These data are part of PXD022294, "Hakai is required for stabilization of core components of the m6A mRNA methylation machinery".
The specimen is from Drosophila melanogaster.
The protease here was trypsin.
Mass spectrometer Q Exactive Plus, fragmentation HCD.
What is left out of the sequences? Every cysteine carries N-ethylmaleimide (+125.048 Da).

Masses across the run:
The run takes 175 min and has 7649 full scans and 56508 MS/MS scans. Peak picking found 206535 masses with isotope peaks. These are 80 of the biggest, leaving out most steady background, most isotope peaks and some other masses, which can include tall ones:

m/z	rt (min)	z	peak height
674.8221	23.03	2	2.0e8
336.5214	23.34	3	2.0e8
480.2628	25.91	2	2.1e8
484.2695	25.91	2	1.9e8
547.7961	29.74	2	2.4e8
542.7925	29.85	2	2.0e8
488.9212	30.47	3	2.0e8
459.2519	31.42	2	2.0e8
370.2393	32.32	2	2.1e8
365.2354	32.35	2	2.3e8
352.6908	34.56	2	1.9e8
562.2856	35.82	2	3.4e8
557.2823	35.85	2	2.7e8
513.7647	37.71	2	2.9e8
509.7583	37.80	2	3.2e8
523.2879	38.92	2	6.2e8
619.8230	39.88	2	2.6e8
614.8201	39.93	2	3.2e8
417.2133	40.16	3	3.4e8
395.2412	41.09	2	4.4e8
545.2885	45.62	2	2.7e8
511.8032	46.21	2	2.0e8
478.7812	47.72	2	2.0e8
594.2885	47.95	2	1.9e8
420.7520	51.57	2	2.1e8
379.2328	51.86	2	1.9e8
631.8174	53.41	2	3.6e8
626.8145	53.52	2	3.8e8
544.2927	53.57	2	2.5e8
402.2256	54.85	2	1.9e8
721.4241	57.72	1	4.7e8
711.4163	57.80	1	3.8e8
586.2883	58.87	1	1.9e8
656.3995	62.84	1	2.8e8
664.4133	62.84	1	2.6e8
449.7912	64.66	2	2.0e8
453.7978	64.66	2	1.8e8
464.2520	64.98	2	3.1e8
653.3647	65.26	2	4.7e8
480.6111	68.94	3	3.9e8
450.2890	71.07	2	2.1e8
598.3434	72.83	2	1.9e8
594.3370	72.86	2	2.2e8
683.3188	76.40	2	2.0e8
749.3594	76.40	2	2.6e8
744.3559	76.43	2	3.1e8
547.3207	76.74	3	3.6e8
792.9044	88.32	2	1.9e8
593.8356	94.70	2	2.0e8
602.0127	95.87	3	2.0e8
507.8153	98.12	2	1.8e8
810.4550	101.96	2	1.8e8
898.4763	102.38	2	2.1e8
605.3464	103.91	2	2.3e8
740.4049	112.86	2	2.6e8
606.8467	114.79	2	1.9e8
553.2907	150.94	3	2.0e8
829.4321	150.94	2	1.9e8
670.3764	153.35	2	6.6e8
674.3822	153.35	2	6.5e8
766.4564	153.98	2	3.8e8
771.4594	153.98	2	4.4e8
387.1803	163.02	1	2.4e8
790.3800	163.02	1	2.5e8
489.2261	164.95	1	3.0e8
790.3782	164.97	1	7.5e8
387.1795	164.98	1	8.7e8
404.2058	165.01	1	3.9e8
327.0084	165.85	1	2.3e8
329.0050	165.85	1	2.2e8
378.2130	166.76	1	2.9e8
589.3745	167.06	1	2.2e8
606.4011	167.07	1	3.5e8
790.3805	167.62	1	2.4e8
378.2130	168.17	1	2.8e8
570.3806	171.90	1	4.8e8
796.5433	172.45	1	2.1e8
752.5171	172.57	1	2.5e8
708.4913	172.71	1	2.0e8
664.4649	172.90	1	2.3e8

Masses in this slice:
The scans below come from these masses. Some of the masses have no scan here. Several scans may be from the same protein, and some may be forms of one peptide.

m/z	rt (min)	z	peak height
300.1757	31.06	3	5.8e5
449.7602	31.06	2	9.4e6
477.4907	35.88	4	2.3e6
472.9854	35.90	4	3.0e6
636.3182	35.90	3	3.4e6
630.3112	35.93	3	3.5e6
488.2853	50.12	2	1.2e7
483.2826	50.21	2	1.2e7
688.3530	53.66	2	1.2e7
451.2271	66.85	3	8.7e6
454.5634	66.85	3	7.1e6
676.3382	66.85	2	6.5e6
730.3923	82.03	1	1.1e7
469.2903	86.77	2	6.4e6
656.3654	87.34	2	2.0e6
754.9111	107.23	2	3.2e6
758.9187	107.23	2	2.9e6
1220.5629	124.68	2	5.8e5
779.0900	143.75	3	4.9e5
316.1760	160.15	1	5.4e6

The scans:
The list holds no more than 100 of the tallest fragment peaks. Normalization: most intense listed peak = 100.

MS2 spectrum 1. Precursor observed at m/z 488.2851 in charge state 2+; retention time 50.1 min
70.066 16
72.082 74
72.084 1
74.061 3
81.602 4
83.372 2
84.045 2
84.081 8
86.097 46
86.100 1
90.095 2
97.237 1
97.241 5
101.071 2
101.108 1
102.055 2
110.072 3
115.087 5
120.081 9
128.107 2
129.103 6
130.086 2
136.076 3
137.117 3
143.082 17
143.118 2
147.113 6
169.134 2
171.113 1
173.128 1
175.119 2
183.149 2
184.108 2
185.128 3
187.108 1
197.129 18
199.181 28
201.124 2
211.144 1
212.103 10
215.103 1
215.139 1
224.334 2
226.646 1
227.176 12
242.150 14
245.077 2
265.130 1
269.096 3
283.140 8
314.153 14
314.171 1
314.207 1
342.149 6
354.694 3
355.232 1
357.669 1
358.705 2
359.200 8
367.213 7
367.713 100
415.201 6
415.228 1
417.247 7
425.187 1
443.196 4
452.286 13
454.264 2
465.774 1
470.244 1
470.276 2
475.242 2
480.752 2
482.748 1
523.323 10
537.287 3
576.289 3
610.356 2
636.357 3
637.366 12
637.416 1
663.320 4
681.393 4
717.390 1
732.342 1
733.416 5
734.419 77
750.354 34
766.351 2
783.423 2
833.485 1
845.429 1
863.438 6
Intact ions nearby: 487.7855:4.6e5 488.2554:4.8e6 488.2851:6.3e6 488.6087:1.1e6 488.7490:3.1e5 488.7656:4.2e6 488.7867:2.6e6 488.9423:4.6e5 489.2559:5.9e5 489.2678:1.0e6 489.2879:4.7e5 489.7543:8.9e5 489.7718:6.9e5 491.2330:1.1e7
Identified fragments:
* 70.066 = immonium P
* 72.082 = immonium V
* 86.097 = immonium L/I
* 115.087 = a2
* 143.082 = b2
* 143.118 = internal-AV-28
* 169.134 = internal-VP-28
* 171.113 = internal-AV
* 184.108 = internal-PN-28
* 185.128 = y1
* 197.129 = internal-VP
* 212.103 = internal-PN
* 242.150 = b3
* 283.140 = internal-PNA
* 355.232 = y3
* 359.200 = y7-17^2+
* 367.713 = y7^2+
* 417.247 = y8^2+
* 452.286 = y4
* 523.323 = y5
* 637.366 = y6
* 717.390 = y7-17
* 734.419 = y7
* 833.485 = y8
Proposed peptide: AAVPNAPGLR(+10.01)
Certainty: secure

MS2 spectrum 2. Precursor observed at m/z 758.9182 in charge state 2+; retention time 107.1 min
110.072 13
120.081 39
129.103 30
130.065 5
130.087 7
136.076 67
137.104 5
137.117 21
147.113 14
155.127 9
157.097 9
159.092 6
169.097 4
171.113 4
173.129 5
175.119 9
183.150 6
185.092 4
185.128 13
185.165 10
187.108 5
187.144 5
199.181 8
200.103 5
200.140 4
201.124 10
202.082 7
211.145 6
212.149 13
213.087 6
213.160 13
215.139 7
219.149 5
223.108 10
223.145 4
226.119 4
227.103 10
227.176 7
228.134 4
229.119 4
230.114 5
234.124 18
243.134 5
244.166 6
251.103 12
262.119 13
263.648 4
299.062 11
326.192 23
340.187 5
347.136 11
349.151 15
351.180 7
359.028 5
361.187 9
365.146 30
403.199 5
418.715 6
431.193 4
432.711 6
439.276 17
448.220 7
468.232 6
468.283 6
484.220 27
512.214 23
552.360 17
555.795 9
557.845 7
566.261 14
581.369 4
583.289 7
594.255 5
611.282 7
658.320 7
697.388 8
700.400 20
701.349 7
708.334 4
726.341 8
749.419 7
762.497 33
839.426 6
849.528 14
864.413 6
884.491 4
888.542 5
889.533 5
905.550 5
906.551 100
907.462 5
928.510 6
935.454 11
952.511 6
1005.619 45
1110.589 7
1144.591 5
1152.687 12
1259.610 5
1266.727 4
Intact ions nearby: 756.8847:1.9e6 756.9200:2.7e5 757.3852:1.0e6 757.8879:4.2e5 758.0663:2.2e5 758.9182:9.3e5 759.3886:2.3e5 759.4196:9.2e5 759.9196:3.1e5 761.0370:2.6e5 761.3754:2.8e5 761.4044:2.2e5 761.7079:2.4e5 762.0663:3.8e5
Identified fragments:
* 120.081 = immonium F
* 129.103 = internal-VG-28
* 136.076 = immonium Y
* 137.117 = y1-18
* 155.127 = y1
* 157.097 = internal-VG
* 183.150 = internal-PI-28
* 185.092 = internal-SP
* 199.181 = internal-IL-28
* 200.140 = internal-LN-28
* 202.082 = internal-SN
* 211.145 = internal-PI
* 212.149 = y2
* 223.108 = a2
* 227.176 = internal-IL
* 228.134 = internal-LN
* 234.124 = internal-NF-28
* 251.103 = b2
* 262.119 = internal-NF
* 326.192 = y3
* 347.136 = b3-18
* 349.151 = internal-SNF
* 361.187 = internal-NFV
* 365.146 = b3
* 439.276 = y4
* 448.220 = internal-SNFV
* 484.220 = a4
* 512.214 = b4
* 552.360 = y5
* 583.289 = a5
* 594.255 = b5-17
* 611.282 = b5
* 762.497 = y7
* 849.528 = y8
* 888.542 = y9-18
* 906.551 = y9
* 1005.619 = y10
* 1152.687 = y11
* 1266.727 = y12
Proposed peptide: YSNFVGSPILLNGK(+8.01)
Certainty: secure

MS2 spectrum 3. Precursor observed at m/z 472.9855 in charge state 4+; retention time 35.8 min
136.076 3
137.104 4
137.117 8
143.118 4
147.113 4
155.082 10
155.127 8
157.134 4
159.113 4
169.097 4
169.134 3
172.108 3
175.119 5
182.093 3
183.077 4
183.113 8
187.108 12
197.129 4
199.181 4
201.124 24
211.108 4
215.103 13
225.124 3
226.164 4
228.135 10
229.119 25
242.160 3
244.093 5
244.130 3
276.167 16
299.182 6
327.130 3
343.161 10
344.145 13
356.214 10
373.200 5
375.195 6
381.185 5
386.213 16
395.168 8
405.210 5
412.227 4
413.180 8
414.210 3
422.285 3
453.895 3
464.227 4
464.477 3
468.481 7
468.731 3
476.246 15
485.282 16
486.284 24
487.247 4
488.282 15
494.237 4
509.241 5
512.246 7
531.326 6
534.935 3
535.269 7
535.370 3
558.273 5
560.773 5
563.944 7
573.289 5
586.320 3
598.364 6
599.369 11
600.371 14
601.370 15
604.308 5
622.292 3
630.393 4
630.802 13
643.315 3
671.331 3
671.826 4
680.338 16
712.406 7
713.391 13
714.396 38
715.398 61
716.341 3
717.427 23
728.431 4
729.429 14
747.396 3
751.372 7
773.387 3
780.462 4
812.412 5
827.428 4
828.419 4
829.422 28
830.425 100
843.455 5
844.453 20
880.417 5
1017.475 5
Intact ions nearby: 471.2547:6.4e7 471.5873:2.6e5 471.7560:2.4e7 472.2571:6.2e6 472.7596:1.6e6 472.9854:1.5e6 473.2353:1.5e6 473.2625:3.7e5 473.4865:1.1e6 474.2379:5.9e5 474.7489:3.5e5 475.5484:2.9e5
Identified fragments:
* 172.108 = a2
* 175.119 = y1
* 182.093 = b2-18
* 183.077 = b2-17
* 276.167 = y2
* 327.130 = b4-17
* 405.210 = y3
* 413.180 = b5-18
* 453.895 = y11^3+
* 468.481 = precursor-18^4+
* 468.731 = precursor-17^4+
* 476.246 = y4
* 509.241 = y8^2+
* 512.246 = b6-18
* 534.935 = y14^3+
* 560.773 = b11-18^2+
* 563.944 = y15^3+
* 573.289 = y9^2+
* 604.308 = y5
* 622.292 = y10-17^2+
* 630.802 = y10^2+
* 643.315 = b12^2+
* 671.331 = y11-18^2+
* 671.826 = y11-17^2+
* 680.338 = y11^2+
* 751.372 = y6
* 773.387 = y13^2+
* 880.417 = y7
* 1017.475 = y8
Proposed peptide: QASGSVVDKHEFQAETR
Certainty: secure

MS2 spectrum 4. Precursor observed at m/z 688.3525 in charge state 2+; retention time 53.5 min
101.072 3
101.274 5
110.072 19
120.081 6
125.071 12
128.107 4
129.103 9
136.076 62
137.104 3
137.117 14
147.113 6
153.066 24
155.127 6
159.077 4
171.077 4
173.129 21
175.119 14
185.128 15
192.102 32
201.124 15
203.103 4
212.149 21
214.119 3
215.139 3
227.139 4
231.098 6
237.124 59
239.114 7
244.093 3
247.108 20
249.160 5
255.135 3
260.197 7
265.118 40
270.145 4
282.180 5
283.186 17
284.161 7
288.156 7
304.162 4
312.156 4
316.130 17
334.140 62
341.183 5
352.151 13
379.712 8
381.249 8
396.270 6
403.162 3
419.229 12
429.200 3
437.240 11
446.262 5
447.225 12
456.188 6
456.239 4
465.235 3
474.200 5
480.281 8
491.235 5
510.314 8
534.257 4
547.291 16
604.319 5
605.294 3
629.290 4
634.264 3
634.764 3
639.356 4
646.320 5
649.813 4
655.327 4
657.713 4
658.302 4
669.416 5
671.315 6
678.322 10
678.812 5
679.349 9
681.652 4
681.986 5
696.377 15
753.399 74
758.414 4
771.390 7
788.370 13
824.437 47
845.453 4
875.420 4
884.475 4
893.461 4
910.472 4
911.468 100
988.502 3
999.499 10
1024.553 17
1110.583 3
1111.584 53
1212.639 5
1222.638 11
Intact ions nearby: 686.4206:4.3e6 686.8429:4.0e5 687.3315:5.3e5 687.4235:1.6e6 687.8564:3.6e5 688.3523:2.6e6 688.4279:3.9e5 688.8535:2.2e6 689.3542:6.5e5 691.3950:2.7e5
Identified fragments:
* 136.076 = immonium Y
* 137.117 = y1-18
* 155.127 = y1
* 159.077 = internal-SA
* 173.129 = internal-SL-28
* 185.128 = internal-LA
* 201.124 = internal-SL
* 212.149 = y2
* 237.124 = a2
* 244.093 = internal-EN
* 247.108 = b2-18
* 265.118 = b2
* 270.145 = internal-SLS-18
* 283.186 = y3
* 288.156 = internal-SLS
* 334.140 = b3-18
* 352.151 = b3
* 396.270 = y4
* 437.240 = a4
* 447.225 = b4-18
* 456.239 = y10^2+
* 465.235 = b4
* 510.314 = y5
* 534.257 = b5-18
* 547.291 = y12-18^2+
* 605.294 = b6-18
* 639.356 = y6
* 679.349 = precursor-18^2+
* 696.377 = y7
* 753.399 = y8
* 824.437 = y9
* 893.461 = y10-18
* 911.468 = y10
* 1024.553 = y11
* 1111.584 = y12
* 1212.639 = y13
Proposed peptide: YTSLSAGGENLAGK(+8.01)
Certainty: secure

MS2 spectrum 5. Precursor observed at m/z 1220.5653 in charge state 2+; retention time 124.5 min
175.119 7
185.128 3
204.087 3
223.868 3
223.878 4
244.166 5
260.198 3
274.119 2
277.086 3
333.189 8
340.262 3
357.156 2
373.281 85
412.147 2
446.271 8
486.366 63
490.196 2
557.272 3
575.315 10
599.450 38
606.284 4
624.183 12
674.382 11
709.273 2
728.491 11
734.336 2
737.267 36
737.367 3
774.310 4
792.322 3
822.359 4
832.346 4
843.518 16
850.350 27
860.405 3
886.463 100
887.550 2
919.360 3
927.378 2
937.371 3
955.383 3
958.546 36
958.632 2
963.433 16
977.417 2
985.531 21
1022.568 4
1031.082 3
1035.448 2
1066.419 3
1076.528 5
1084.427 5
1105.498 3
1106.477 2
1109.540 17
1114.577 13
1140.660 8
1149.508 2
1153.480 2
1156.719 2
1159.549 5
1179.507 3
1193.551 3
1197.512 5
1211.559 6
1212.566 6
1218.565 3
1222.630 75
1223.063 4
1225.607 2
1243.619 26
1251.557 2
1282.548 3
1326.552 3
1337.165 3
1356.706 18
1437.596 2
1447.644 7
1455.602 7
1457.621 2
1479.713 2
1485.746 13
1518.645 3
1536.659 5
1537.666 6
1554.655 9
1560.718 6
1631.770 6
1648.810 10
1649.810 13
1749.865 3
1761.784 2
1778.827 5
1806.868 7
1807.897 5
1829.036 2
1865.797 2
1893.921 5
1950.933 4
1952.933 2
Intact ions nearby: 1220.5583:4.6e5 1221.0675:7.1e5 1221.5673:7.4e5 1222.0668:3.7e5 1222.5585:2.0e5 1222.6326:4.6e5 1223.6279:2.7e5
Identified fragments:
* 175.119 = y1
* 274.119 = b2
* 333.189 = y3
* 357.156 = b3-18
* 446.271 = y4
* 490.196 = b4
* 575.315 = y5
* 674.382 = y6
* 774.310 = b8-18
* 792.322 = b8
* 886.463 = y8
* 937.371 = b9-18
* 955.383 = b9
* 985.531 = y9
* 1066.419 = b10-18
* 1084.427 = b10
* 1114.577 = y10
* 1179.507 = b11-18
* 1197.512 = b11
* 1211.559 = precursor-18^2+
* 1225.607 = y11-18
* 1243.619 = y11
* 1326.552 = b12
* 1356.706 = y12
* 1437.596 = b13-18
* 1455.602 = b13
* 1485.746 = y13
* 1536.659 = b14-18
* 1537.666 = b14-18 M+1
* 1554.655 = b14
* 1631.770 = y14-17
* 1648.810 = y14
* 1649.810 = y14 M+1
* 1749.865 = y15
* 1806.868 = y16
* 1865.797 = b17
* 1893.921 = y17
* 1950.933 = y18
Proposed peptide: WSTDGSGTYEIEEVPDVELGTR
Certainty: secure

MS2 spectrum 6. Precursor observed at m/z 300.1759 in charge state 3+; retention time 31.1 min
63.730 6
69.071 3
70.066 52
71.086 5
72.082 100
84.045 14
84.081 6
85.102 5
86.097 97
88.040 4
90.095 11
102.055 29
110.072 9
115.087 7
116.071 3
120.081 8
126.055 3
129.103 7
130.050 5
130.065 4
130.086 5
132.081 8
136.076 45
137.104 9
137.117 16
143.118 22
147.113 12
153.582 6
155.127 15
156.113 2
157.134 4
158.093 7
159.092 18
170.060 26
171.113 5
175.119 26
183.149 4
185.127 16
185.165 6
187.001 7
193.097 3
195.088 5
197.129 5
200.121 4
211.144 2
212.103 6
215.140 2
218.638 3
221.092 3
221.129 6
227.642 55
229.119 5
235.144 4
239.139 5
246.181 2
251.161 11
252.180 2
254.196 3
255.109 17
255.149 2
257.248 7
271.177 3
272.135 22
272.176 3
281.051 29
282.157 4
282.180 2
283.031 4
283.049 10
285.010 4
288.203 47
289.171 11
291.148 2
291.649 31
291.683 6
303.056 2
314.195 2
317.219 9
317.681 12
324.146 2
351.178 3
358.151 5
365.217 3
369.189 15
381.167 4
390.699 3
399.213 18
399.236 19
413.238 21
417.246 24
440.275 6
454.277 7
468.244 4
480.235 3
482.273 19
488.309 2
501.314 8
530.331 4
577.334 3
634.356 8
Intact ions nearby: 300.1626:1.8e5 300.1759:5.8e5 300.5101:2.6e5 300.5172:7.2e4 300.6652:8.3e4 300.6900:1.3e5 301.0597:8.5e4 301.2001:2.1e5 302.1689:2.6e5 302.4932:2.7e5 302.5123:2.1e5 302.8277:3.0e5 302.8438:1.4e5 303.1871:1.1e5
Identified fragments:
* 70.066 = immonium P
* 84.045 = immonium E-18
* 86.097 = immonium L/I
* 88.040 = a1
* 102.055 = immonium E
* 158.093 = y1-17
* 175.119 = y1
* 200.121 = y3-18^2+
* 255.109 = b2-17
* 271.177 = y2-17
* 272.135 = b2
* 288.203 = y2
* 314.195 = y5^2+
* 351.178 = b3-18
* 369.189 = b3
* 399.236 = y3-18
* 417.246 = y3
* 454.277 = a4
* 482.273 = b4
* 530.331 = y4
Proposed peptide: DRPLEIR
Certainty: secure

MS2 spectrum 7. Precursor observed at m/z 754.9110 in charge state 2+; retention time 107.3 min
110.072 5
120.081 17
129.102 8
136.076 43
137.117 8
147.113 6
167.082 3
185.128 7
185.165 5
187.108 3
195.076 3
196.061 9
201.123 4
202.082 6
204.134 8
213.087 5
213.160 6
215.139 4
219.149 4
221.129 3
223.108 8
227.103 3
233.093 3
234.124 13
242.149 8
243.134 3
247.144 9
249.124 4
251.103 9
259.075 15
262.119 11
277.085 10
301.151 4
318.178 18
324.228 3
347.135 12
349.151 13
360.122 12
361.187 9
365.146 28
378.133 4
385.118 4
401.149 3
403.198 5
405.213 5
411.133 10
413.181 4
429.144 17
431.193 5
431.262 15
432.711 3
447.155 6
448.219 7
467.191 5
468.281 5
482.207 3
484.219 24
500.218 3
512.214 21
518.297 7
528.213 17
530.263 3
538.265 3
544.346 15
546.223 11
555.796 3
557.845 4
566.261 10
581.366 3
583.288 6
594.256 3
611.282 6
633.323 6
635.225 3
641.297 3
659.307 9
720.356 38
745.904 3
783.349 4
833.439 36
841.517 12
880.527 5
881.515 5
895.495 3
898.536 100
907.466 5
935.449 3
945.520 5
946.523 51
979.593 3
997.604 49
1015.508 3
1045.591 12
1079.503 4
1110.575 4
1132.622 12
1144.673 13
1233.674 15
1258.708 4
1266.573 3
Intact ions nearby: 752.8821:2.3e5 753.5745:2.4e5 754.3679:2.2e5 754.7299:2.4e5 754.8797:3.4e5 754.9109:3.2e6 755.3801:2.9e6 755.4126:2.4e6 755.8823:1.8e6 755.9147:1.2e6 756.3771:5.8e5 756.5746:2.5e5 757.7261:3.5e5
Compared with scan 2, this peptide measures about 8.01 Da lighter. Recurring here: scan 2's b2, b3, b4 and b5. Shifted by that mass: scan 2's y1 to 147.113, y2 to 204.134, y3 to 318.178, y4 to 431.262, y5 to 544.346.
Identified fragments:
* 120.081 = immonium F
* 129.102 = y1-18
* 136.076 = immonium Y
* 147.113 = y1
* 187.108 = y2-17
* 202.082 = internal-SN
* 204.134 = y2
* 219.149 = internal-FV-28
* 223.108 = a2
* 233.093 = b2-18
* 234.124 = internal-NF-28
* 247.144 = internal-FV
* 251.103 = b2
* 262.119 = internal-NF
* 301.151 = y3-17
* 318.178 = y3
* 324.228 = internal-PIL
* 347.135 = b3-18
* 349.151 = internal-SNF
* 361.187 = internal-NFV
* 365.146 = b3
* 431.262 = y4
* 448.219 = internal-SNFV
* 484.219 = a4
* 512.214 = b4
* 544.346 = y5
* 583.288 = a5
* 594.256 = b5-17
* 611.282 = b5
* 745.904 = precursor-18^2+
* 841.517 = y8
* 880.527 = y9-18
* 881.515 = y9-17
* 898.536 = y9
* 979.593 = y10-18
* 997.604 = y10
* 1144.673 = y11
* 1258.708 = y12
Proposed peptide: YSNFVGSPILLNGK
Certainty: secure

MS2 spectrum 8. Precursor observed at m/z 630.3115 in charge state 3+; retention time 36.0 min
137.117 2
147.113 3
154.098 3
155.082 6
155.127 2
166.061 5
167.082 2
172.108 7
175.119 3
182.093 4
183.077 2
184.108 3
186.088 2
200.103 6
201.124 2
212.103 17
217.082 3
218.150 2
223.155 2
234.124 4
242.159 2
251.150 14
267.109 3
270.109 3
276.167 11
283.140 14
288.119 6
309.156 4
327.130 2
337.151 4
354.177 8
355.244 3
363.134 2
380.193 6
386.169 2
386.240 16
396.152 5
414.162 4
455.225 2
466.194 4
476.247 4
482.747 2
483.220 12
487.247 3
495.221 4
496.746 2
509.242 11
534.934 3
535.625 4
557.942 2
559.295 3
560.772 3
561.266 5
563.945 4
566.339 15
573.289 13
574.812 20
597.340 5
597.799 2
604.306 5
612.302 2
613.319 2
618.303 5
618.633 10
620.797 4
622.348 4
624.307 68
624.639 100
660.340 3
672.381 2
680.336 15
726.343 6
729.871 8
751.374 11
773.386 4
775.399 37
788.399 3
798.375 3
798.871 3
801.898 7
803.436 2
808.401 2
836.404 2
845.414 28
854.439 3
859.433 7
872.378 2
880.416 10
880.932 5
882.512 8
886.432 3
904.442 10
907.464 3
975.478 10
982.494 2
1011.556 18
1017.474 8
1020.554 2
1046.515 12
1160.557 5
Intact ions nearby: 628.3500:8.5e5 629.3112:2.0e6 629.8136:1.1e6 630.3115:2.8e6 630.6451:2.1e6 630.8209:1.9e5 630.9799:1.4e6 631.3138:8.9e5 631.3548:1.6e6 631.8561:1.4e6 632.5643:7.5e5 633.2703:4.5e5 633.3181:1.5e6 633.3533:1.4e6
The same neutral mass as scan 3, in a different charge state and at about the same time. Shared peaks include that scan's y7, y8, y8^2+, y9^2+, y11^2+, y13^2+, y14^3+ and y15^3+.
Identified fragments:
* 172.108 = a2
* 175.119 = y1
* 182.093 = b2-18
* 183.077 = b2-17
* 200.103 = b2
* 267.109 = internal-HE
* 270.109 = b3-17
* 276.167 = y2
* 327.130 = b4-17
* 414.162 = b5-17
* 476.247 = y4
* 496.746 = b10-17^2+
* 509.242 = y8^2+
* 534.934 = y14^3+
* 560.772 = b11-18^2+
* 561.266 = b11-17^2+
* 563.945 = y15^3+
* 573.289 = y9^2+
* 604.306 = y5
* 612.302 = b7-17
* 624.307 = precursor-18^3+
* 624.639 = precursor-17^3+
* 680.336 = y11^2+
* 726.343 = b8-18
* 729.871 = y12^2+
* 751.374 = y6
* 773.386 = y13^2+
* 798.375 = b15-18^2+
* 798.871 = b15-17^2+
* 801.898 = y14^2+
* 836.404 = y15-18^2+
* 845.414 = y15^2+
* 854.439 = b9-18
* 880.416 = y7
* 880.932 = y16^2+
* 1017.474 = y8
Proposed peptide: QASGSVVDKHEFQAETR
Certainty: secure

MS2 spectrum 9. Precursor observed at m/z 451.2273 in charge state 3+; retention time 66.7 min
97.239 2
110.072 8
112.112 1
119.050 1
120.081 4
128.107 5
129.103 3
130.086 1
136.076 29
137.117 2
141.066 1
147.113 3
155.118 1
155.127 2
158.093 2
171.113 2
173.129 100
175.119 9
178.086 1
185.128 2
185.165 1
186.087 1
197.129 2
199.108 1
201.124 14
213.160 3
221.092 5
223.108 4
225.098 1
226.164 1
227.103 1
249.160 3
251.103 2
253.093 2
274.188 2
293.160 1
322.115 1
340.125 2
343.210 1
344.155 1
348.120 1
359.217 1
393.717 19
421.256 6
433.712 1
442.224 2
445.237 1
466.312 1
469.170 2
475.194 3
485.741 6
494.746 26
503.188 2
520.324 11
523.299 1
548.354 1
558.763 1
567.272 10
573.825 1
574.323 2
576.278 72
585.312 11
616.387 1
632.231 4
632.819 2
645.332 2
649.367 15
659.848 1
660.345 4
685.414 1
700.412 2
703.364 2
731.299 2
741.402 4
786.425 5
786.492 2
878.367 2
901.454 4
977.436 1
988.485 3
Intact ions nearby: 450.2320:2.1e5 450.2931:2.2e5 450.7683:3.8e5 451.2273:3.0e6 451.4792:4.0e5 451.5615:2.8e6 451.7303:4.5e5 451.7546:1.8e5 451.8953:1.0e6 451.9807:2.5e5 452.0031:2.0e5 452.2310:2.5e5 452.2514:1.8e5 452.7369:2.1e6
Identified fragments:
* 110.072 = immonium H
* 120.081 = immonium F
* 136.076 = immonium Y
* 158.093 = y1-17
* 173.129 = a2
* 175.119 = y1
* 201.124 = b2
* 223.108 = internal-YS-28
* 225.098 = internal-DH-28
* 251.103 = internal-YS
* 253.093 = internal-DH
* 274.188 = y2
* 322.115 = internal-SDH-18
* 340.125 = internal-SDH
* 393.717 = y6^2+
* 421.256 = y3
* 442.224 = y7-18^2+
* 469.170 = internal-SDHE
* 485.741 = y8-18^2+
* 494.746 = y8^2+
* 503.188 = internal-YSDH
* 520.324 = y4
* 567.272 = y9-18^2+
* 576.278 = y9^2+
* 632.819 = y10^2+
* 649.367 = y5
* 786.425 = y6
* 901.454 = y7
* 988.485 = y8
Proposed peptide: SLYSDHEVFVR
Certainty: secure

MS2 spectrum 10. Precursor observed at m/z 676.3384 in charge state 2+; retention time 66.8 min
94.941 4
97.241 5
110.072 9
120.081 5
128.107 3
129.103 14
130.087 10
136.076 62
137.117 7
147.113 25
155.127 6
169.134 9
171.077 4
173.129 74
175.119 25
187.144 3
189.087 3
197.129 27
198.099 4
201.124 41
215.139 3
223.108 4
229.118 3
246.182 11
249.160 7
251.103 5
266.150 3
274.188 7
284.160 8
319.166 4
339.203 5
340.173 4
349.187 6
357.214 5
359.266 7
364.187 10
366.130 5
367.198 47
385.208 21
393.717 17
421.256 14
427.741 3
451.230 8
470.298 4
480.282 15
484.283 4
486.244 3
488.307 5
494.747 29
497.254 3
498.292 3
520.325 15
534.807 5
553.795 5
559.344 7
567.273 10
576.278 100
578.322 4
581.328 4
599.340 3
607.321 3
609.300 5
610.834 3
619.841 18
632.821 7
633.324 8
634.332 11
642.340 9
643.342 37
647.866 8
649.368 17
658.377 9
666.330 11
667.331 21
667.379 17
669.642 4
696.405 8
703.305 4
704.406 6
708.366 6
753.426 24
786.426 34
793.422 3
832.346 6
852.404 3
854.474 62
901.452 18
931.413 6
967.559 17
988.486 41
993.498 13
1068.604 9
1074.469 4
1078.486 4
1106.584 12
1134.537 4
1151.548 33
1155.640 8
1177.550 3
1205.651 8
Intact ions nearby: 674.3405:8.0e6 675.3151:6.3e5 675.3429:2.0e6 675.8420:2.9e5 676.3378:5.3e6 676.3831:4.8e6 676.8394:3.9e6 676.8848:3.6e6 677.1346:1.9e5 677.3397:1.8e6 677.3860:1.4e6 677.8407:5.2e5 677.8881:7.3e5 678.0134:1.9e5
Same neutral mass as scan 9, at another charge and at about the same time. Shared peaks include scan 9's y5, y6, y6^2+, y7, y8, y8^2+, y9^2+ and y10^2+.
Identified fragments:
* 110.072 = immonium H
* 120.081 = immonium F
* 136.076 = immonium Y
* 173.129 = a2
* 175.119 = y1
* 201.124 = b2
* 223.108 = internal-YS-28
* 229.118 = internal-EV
* 251.103 = internal-YS
* 274.188 = y2
* 364.187 = b3
* 366.130 = internal-YSD
* 393.717 = y6^2+
* 421.256 = y3
* 451.230 = y7^2+
* 494.747 = y8^2+
* 520.325 = y4
* 567.273 = y9-18^2+
* 576.278 = y9^2+
* 632.821 = y10^2+
* 633.324 = y10^2+ M+1
* 649.368 = y5
* 667.331 = precursor-18^2+
* 703.305 = b6
* 786.426 = y6
* 832.346 = b7
* 901.452 = y7
* 931.413 = b8
* 988.486 = y8
* 1078.486 = b9
* 1151.548 = y9
* 1177.550 = b10
Proposed peptide: SLYSDHEVFVR
Certainty: secure

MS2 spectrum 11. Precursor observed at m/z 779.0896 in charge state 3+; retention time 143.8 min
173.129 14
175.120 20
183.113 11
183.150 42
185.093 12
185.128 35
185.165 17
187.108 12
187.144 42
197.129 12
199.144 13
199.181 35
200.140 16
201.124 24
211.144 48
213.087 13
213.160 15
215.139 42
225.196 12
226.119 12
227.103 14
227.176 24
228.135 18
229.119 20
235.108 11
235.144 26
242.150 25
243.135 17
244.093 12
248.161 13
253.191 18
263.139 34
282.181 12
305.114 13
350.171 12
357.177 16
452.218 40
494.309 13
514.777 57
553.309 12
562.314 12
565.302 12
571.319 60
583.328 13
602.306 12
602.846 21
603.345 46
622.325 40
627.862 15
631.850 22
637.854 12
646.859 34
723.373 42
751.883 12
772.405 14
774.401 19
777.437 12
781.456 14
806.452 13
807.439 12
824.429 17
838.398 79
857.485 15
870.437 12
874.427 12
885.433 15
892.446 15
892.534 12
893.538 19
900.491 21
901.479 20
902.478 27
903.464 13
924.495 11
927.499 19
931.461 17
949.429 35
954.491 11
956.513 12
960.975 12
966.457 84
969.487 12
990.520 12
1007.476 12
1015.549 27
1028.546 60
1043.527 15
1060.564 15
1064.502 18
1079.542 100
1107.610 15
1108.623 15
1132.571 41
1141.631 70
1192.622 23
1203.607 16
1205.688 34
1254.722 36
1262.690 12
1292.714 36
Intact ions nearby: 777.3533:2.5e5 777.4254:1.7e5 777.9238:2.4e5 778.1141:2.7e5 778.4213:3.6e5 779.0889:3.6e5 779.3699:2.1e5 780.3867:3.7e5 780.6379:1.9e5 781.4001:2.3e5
Identified fragments:
* 187.144 = a2
* 197.129 = b2-18
* 215.139 = b2
* 228.135 = internal-GIG
* 248.161 = y2
* 357.177 = internal-IQD
* 452.218 = y4
* 514.777 = b9^2+
* 562.314 = b10-18^2+
* 565.302 = y5
* 571.319 = b10^2+
* 583.328 = internal-PLMQL
* 622.325 = y6
* 627.862 = b11^2+
* 723.373 = y7
* 774.401 = y14-17^2+
* 838.398 = y8
* 900.491 = b8
* 949.429 = y9-17
* 966.457 = y9
* 1015.549 = y10-64
* 1028.546 = b9
* 1079.542 = y10
* 1141.631 = b10
* 1192.622 = y11
* 1254.722 = b11
Proposed peptide: ITTDKPLMQLIIQDTGIGM(+15.99)TK at M+2
Certainty: secure

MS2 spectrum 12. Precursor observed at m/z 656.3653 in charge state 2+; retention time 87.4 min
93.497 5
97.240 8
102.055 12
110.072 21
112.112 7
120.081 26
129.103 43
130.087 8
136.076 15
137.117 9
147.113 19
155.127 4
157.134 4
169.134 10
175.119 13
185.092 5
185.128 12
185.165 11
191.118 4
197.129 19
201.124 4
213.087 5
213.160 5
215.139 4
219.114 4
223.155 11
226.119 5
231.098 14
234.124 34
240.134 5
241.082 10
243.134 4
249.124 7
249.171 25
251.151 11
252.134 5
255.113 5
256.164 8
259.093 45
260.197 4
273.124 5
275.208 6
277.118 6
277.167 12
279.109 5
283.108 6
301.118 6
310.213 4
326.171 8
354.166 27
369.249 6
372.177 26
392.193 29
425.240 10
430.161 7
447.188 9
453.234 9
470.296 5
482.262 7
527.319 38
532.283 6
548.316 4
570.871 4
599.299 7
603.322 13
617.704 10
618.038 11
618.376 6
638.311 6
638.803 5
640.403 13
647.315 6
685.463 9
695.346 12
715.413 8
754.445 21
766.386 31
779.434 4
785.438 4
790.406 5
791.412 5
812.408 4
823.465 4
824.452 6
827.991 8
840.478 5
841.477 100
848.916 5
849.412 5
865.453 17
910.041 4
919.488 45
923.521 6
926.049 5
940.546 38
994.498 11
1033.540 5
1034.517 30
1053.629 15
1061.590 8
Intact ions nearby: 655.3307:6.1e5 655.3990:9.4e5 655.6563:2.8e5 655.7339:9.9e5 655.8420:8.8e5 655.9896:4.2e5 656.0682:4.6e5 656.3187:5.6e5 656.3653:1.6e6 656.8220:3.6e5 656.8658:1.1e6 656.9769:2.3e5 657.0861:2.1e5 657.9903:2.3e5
Identified fragments:
* 102.055 = a1
* 185.128 = y1
* 231.098 = a2
* 241.082 = b2-18
* 256.164 = y2
* 259.093 = b2
* 354.166 = b3-18
* 369.249 = y3
* 372.177 = b3
* 453.234 = b4-18
* 470.296 = y4
* 527.319 = y5
* 640.403 = y6
* 754.445 = y7
* 823.465 = y8-18
* 824.452 = y8-17
* 841.477 = y8
* 923.521 = y9-17
* 940.546 = y9
* 1053.629 = y10
Proposed peptide: EELVSNLGTIAR(+10.01)
Certainty: secure

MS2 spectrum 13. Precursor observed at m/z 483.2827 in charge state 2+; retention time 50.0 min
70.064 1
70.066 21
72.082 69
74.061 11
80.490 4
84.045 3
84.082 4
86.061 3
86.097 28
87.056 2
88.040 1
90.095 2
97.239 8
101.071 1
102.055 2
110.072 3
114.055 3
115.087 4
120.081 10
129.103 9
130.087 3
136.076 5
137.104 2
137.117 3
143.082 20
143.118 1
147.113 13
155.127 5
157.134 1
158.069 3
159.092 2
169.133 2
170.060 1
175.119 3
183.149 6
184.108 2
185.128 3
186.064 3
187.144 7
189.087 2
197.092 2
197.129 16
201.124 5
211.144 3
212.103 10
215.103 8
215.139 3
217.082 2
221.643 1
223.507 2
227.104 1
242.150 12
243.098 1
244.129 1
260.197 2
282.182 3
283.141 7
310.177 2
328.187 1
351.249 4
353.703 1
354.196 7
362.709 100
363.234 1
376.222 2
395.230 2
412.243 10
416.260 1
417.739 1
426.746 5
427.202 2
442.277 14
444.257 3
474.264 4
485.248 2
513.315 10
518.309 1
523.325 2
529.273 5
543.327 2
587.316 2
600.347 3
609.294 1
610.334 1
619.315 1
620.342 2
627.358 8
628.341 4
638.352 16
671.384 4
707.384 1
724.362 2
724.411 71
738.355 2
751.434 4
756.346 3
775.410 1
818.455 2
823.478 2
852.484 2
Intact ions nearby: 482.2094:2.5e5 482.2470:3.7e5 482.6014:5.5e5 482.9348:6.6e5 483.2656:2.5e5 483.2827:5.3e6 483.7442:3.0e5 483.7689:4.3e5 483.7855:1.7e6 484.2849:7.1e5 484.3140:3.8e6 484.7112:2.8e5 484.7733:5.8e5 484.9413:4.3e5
Against scan 1, the neutral mass is about 10.00 Da lighter. Recurring here: scan 1's b2 and b3. Shifted by that mass: scan 1's y1 to 175.119, y4 to 442.277, y5 to 513.315, y6 to 627.358, y7 to 724.411.
Identified fragments:
* 70.066 = immonium P
* 72.082 = immonium V
* 86.097 = immonium L/I
* 87.056 = immonium N
* 115.087 = a2
* 143.082 = b2
* 169.133 = internal-VP-28
* 175.119 = y1
* 184.108 = internal-PN-28
* 197.129 = internal-VP
* 212.103 = internal-PN
* 242.150 = b3
* 283.141 = internal-PNA
* 354.196 = y7-17^2+
* 362.709 = y7^2+
* 412.243 = y8^2+
* 442.277 = y4
* 513.315 = y5
* 610.334 = y6-17
* 627.358 = y6
* 707.384 = y7-17
* 724.411 = y7
* 823.478 = y8
Proposed peptide: AAVPNAPGLR
Certainty: secure

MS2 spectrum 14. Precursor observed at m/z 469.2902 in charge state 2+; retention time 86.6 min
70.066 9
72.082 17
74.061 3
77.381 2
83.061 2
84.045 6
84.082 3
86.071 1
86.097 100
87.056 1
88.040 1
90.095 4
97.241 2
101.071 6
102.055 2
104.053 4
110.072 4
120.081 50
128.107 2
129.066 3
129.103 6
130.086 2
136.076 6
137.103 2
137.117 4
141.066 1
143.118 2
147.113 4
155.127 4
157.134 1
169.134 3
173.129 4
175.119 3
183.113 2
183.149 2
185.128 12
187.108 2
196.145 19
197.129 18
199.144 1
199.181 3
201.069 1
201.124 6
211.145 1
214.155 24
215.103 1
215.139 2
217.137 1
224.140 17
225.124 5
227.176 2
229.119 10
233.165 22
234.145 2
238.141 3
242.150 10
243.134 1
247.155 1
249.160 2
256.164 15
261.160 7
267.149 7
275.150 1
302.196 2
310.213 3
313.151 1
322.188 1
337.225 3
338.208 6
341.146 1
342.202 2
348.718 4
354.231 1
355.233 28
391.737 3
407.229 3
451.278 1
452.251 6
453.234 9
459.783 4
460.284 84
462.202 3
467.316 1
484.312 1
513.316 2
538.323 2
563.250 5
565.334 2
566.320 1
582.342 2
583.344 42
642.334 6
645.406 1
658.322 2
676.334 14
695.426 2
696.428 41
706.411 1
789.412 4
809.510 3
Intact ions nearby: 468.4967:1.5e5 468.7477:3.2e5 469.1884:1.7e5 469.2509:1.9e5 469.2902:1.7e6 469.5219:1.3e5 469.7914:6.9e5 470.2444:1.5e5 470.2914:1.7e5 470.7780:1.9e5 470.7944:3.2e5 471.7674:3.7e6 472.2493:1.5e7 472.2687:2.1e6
Identified fragments:
* 72.082 = immonium V
* 84.045 = immonium Q-17
* 86.097 = immonium L/I
* 88.040 = immonium D
* 101.071 = a1
* 185.128 = y1
* 199.181 = internal-LL-28
* 201.124 = internal-LD-28
* 214.155 = a2
* 224.140 = b2-18
* 225.124 = b2-17
* 227.176 = internal-LL
* 229.119 = internal-LD
* 242.150 = b2
* 256.164 = y2
* 337.225 = b3-18
* 338.208 = b3-17
* 342.202 = internal-LLD
* 348.718 = y6^2+
* 355.233 = b3
* 452.251 = b4-18
* 453.234 = b4-17
* 460.284 = precursor-18^2+
* 565.334 = b5-18
* 566.320 = b5-17
* 583.344 = b5
* 696.428 = y6
* 809.510 = y7
Proposed peptide: QLLDIVAR(+10.01)
Certainty: secure

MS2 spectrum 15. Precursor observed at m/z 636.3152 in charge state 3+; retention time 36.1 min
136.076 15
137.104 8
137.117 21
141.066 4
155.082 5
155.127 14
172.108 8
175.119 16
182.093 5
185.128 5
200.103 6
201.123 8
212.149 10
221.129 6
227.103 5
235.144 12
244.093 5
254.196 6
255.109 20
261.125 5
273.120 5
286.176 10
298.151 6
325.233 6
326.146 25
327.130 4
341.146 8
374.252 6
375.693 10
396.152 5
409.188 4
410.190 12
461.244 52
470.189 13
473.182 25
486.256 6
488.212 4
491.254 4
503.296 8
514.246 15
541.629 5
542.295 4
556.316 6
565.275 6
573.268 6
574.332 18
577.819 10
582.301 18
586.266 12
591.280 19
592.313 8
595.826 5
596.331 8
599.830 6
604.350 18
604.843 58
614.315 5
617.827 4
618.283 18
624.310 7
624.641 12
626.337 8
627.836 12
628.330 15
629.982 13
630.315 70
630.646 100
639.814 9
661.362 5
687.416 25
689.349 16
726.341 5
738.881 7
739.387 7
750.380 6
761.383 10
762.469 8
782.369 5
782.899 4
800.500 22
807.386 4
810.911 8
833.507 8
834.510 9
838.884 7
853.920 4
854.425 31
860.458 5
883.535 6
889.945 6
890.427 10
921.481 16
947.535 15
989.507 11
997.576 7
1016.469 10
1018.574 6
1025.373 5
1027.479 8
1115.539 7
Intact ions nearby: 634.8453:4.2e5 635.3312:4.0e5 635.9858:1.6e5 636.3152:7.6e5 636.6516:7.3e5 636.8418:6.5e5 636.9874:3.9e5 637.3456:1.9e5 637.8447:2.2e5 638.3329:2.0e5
Against scan 3, this peptide measures about 18.01 Da heavier. Shifted by that mass, divided by the ion's charge: scan 3's y9^2+ to 582.301, y10^2+ to 639.814, y11^2+ to 689.349.
Identified fragments:
* 172.108 = a2
* 182.093 = b2-18
* 185.128 = y1
* 200.103 = b2
* 286.176 = y2
* 326.146 = b4-18
* 327.130 = b4-17
* 486.256 = y4
* 514.246 = y8^2+
* 565.275 = b11-17^2+
* 582.301 = y9^2+
* 614.315 = y5
* 630.315 = precursor-18^3+
* 630.646 = precursor-17^3+
* 639.814 = y10^2+
* 689.349 = y11^2+
* 726.341 = b8-18
* 738.881 = y12^2+
* 739.387 = y12^2+ M+1
* 761.383 = y6
* 810.911 = y14^2+
* 854.425 = y15^2+
* 889.945 = y16^2+
* 890.427 = y7
* 1027.479 = y8
Proposed peptide: QASGSVVDK(+8.01)HEFQAETR(+10.01)
Certainty: probable

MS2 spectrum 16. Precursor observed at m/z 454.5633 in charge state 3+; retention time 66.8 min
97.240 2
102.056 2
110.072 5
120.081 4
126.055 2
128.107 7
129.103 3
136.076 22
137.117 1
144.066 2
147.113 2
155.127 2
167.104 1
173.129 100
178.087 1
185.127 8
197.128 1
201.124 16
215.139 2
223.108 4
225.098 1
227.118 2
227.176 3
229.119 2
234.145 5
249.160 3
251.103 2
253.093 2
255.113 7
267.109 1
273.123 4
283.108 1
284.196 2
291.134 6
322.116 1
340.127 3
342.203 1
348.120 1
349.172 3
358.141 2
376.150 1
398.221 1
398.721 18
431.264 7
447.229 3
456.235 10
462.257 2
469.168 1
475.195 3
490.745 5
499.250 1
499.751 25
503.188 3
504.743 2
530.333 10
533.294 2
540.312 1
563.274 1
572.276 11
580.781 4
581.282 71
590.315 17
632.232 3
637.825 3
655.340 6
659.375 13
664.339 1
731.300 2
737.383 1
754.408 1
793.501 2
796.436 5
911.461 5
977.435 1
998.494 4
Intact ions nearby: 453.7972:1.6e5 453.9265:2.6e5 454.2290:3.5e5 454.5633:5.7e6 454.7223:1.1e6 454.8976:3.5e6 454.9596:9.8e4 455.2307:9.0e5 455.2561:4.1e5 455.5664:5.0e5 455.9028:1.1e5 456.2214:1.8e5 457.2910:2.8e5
Compared with scan 10, the neutral mass is about 10.01 Da heavier. The peaks in common include that scan's b2. Shifted by that mass: that scan's y1 to 185.127, y2 to 284.196, y3 to 431.264, y4 to 530.333, y5 to 659.375.
Identified fragments:
* 102.056 = immonium E
* 110.072 = immonium H
* 120.081 = immonium F
* 136.076 = immonium Y
* 173.129 = a2
* 185.127 = y1
* 201.124 = b2
* 223.108 = internal-YS-28
* 225.098 = internal-DH-28
* 229.119 = internal-EV
* 251.103 = internal-YS
* 253.093 = internal-DH
* 267.109 = internal-HE
* 284.196 = y2
* 322.116 = internal-SDH-18
* 340.127 = internal-SDH
* 398.721 = y6^2+
* 431.264 = y3
* 447.229 = y7-18^2+
* 456.235 = y7^2+
* 469.168 = internal-SDHE
* 490.745 = y8-18^2+
* 499.751 = y8^2+
* 503.188 = internal-YSDH
* 530.333 = y4
* 572.276 = y9-18^2+
* 581.282 = y9^2+
* 637.825 = y10^2+
* 659.375 = y5
* 796.436 = y6
* 911.461 = y7
* 998.494 = y8
Proposed peptide: SLYSDHEVFVR(+10.01)
Certainty: secure

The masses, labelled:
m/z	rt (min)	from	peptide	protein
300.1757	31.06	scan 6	DRPLEIR	Trap1
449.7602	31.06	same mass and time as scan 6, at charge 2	DRPLEIR	Trap1
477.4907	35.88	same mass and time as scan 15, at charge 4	QASGSVVDK(+8.01)HEFQAETR(+10.01)	Trap1
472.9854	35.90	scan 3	QASGSVVDKHEFQAETR	Trap1
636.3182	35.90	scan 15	QASGSVVDK(+8.01)HEFQAETR(+10.01)	Trap1
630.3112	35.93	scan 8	QASGSVVDKHEFQAETR	Trap1
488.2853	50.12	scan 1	AAVPNAPGLR(+10.01)	Trap1
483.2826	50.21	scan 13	AAVPNAPGLR	Trap1
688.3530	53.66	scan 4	YTSLSAGGENLAGK(+8.01)	Trap1
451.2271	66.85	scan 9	SLYSDHEVFVR	Trap1
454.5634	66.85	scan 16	SLYSDHEVFVR(+10.01)	Trap1
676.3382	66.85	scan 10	SLYSDHEVFVR	Trap1
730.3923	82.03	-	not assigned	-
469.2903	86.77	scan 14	QLLDIVAR(+10.01)	Trap1
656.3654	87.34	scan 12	EELVSNLGTIAR(+10.01)	Trap1
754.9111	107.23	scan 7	YSNFVGSPILLNGK	Trap1
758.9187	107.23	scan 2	YSNFVGSPILLNGK(+8.01)	Trap1
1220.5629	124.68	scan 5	WSTDGSGTYEIEEVPDVELGTR	Trap1
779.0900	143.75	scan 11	ITTDKPLMQLIIQDTGIGM(+15.99)TK at M+2	Trap1
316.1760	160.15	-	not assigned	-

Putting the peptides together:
- Scans 1, 2, 3, 4, 5, 6, 7, 8, 9, 10, 11, 12, 13, 14, 15 and 16: 10 peptides of Heat shock protein 75 kDa, mitochondrial (Trap1, A1Z6L9). These scans cover residues 57-92, 107-160, 209-240 and 265-278 of its 691 residues.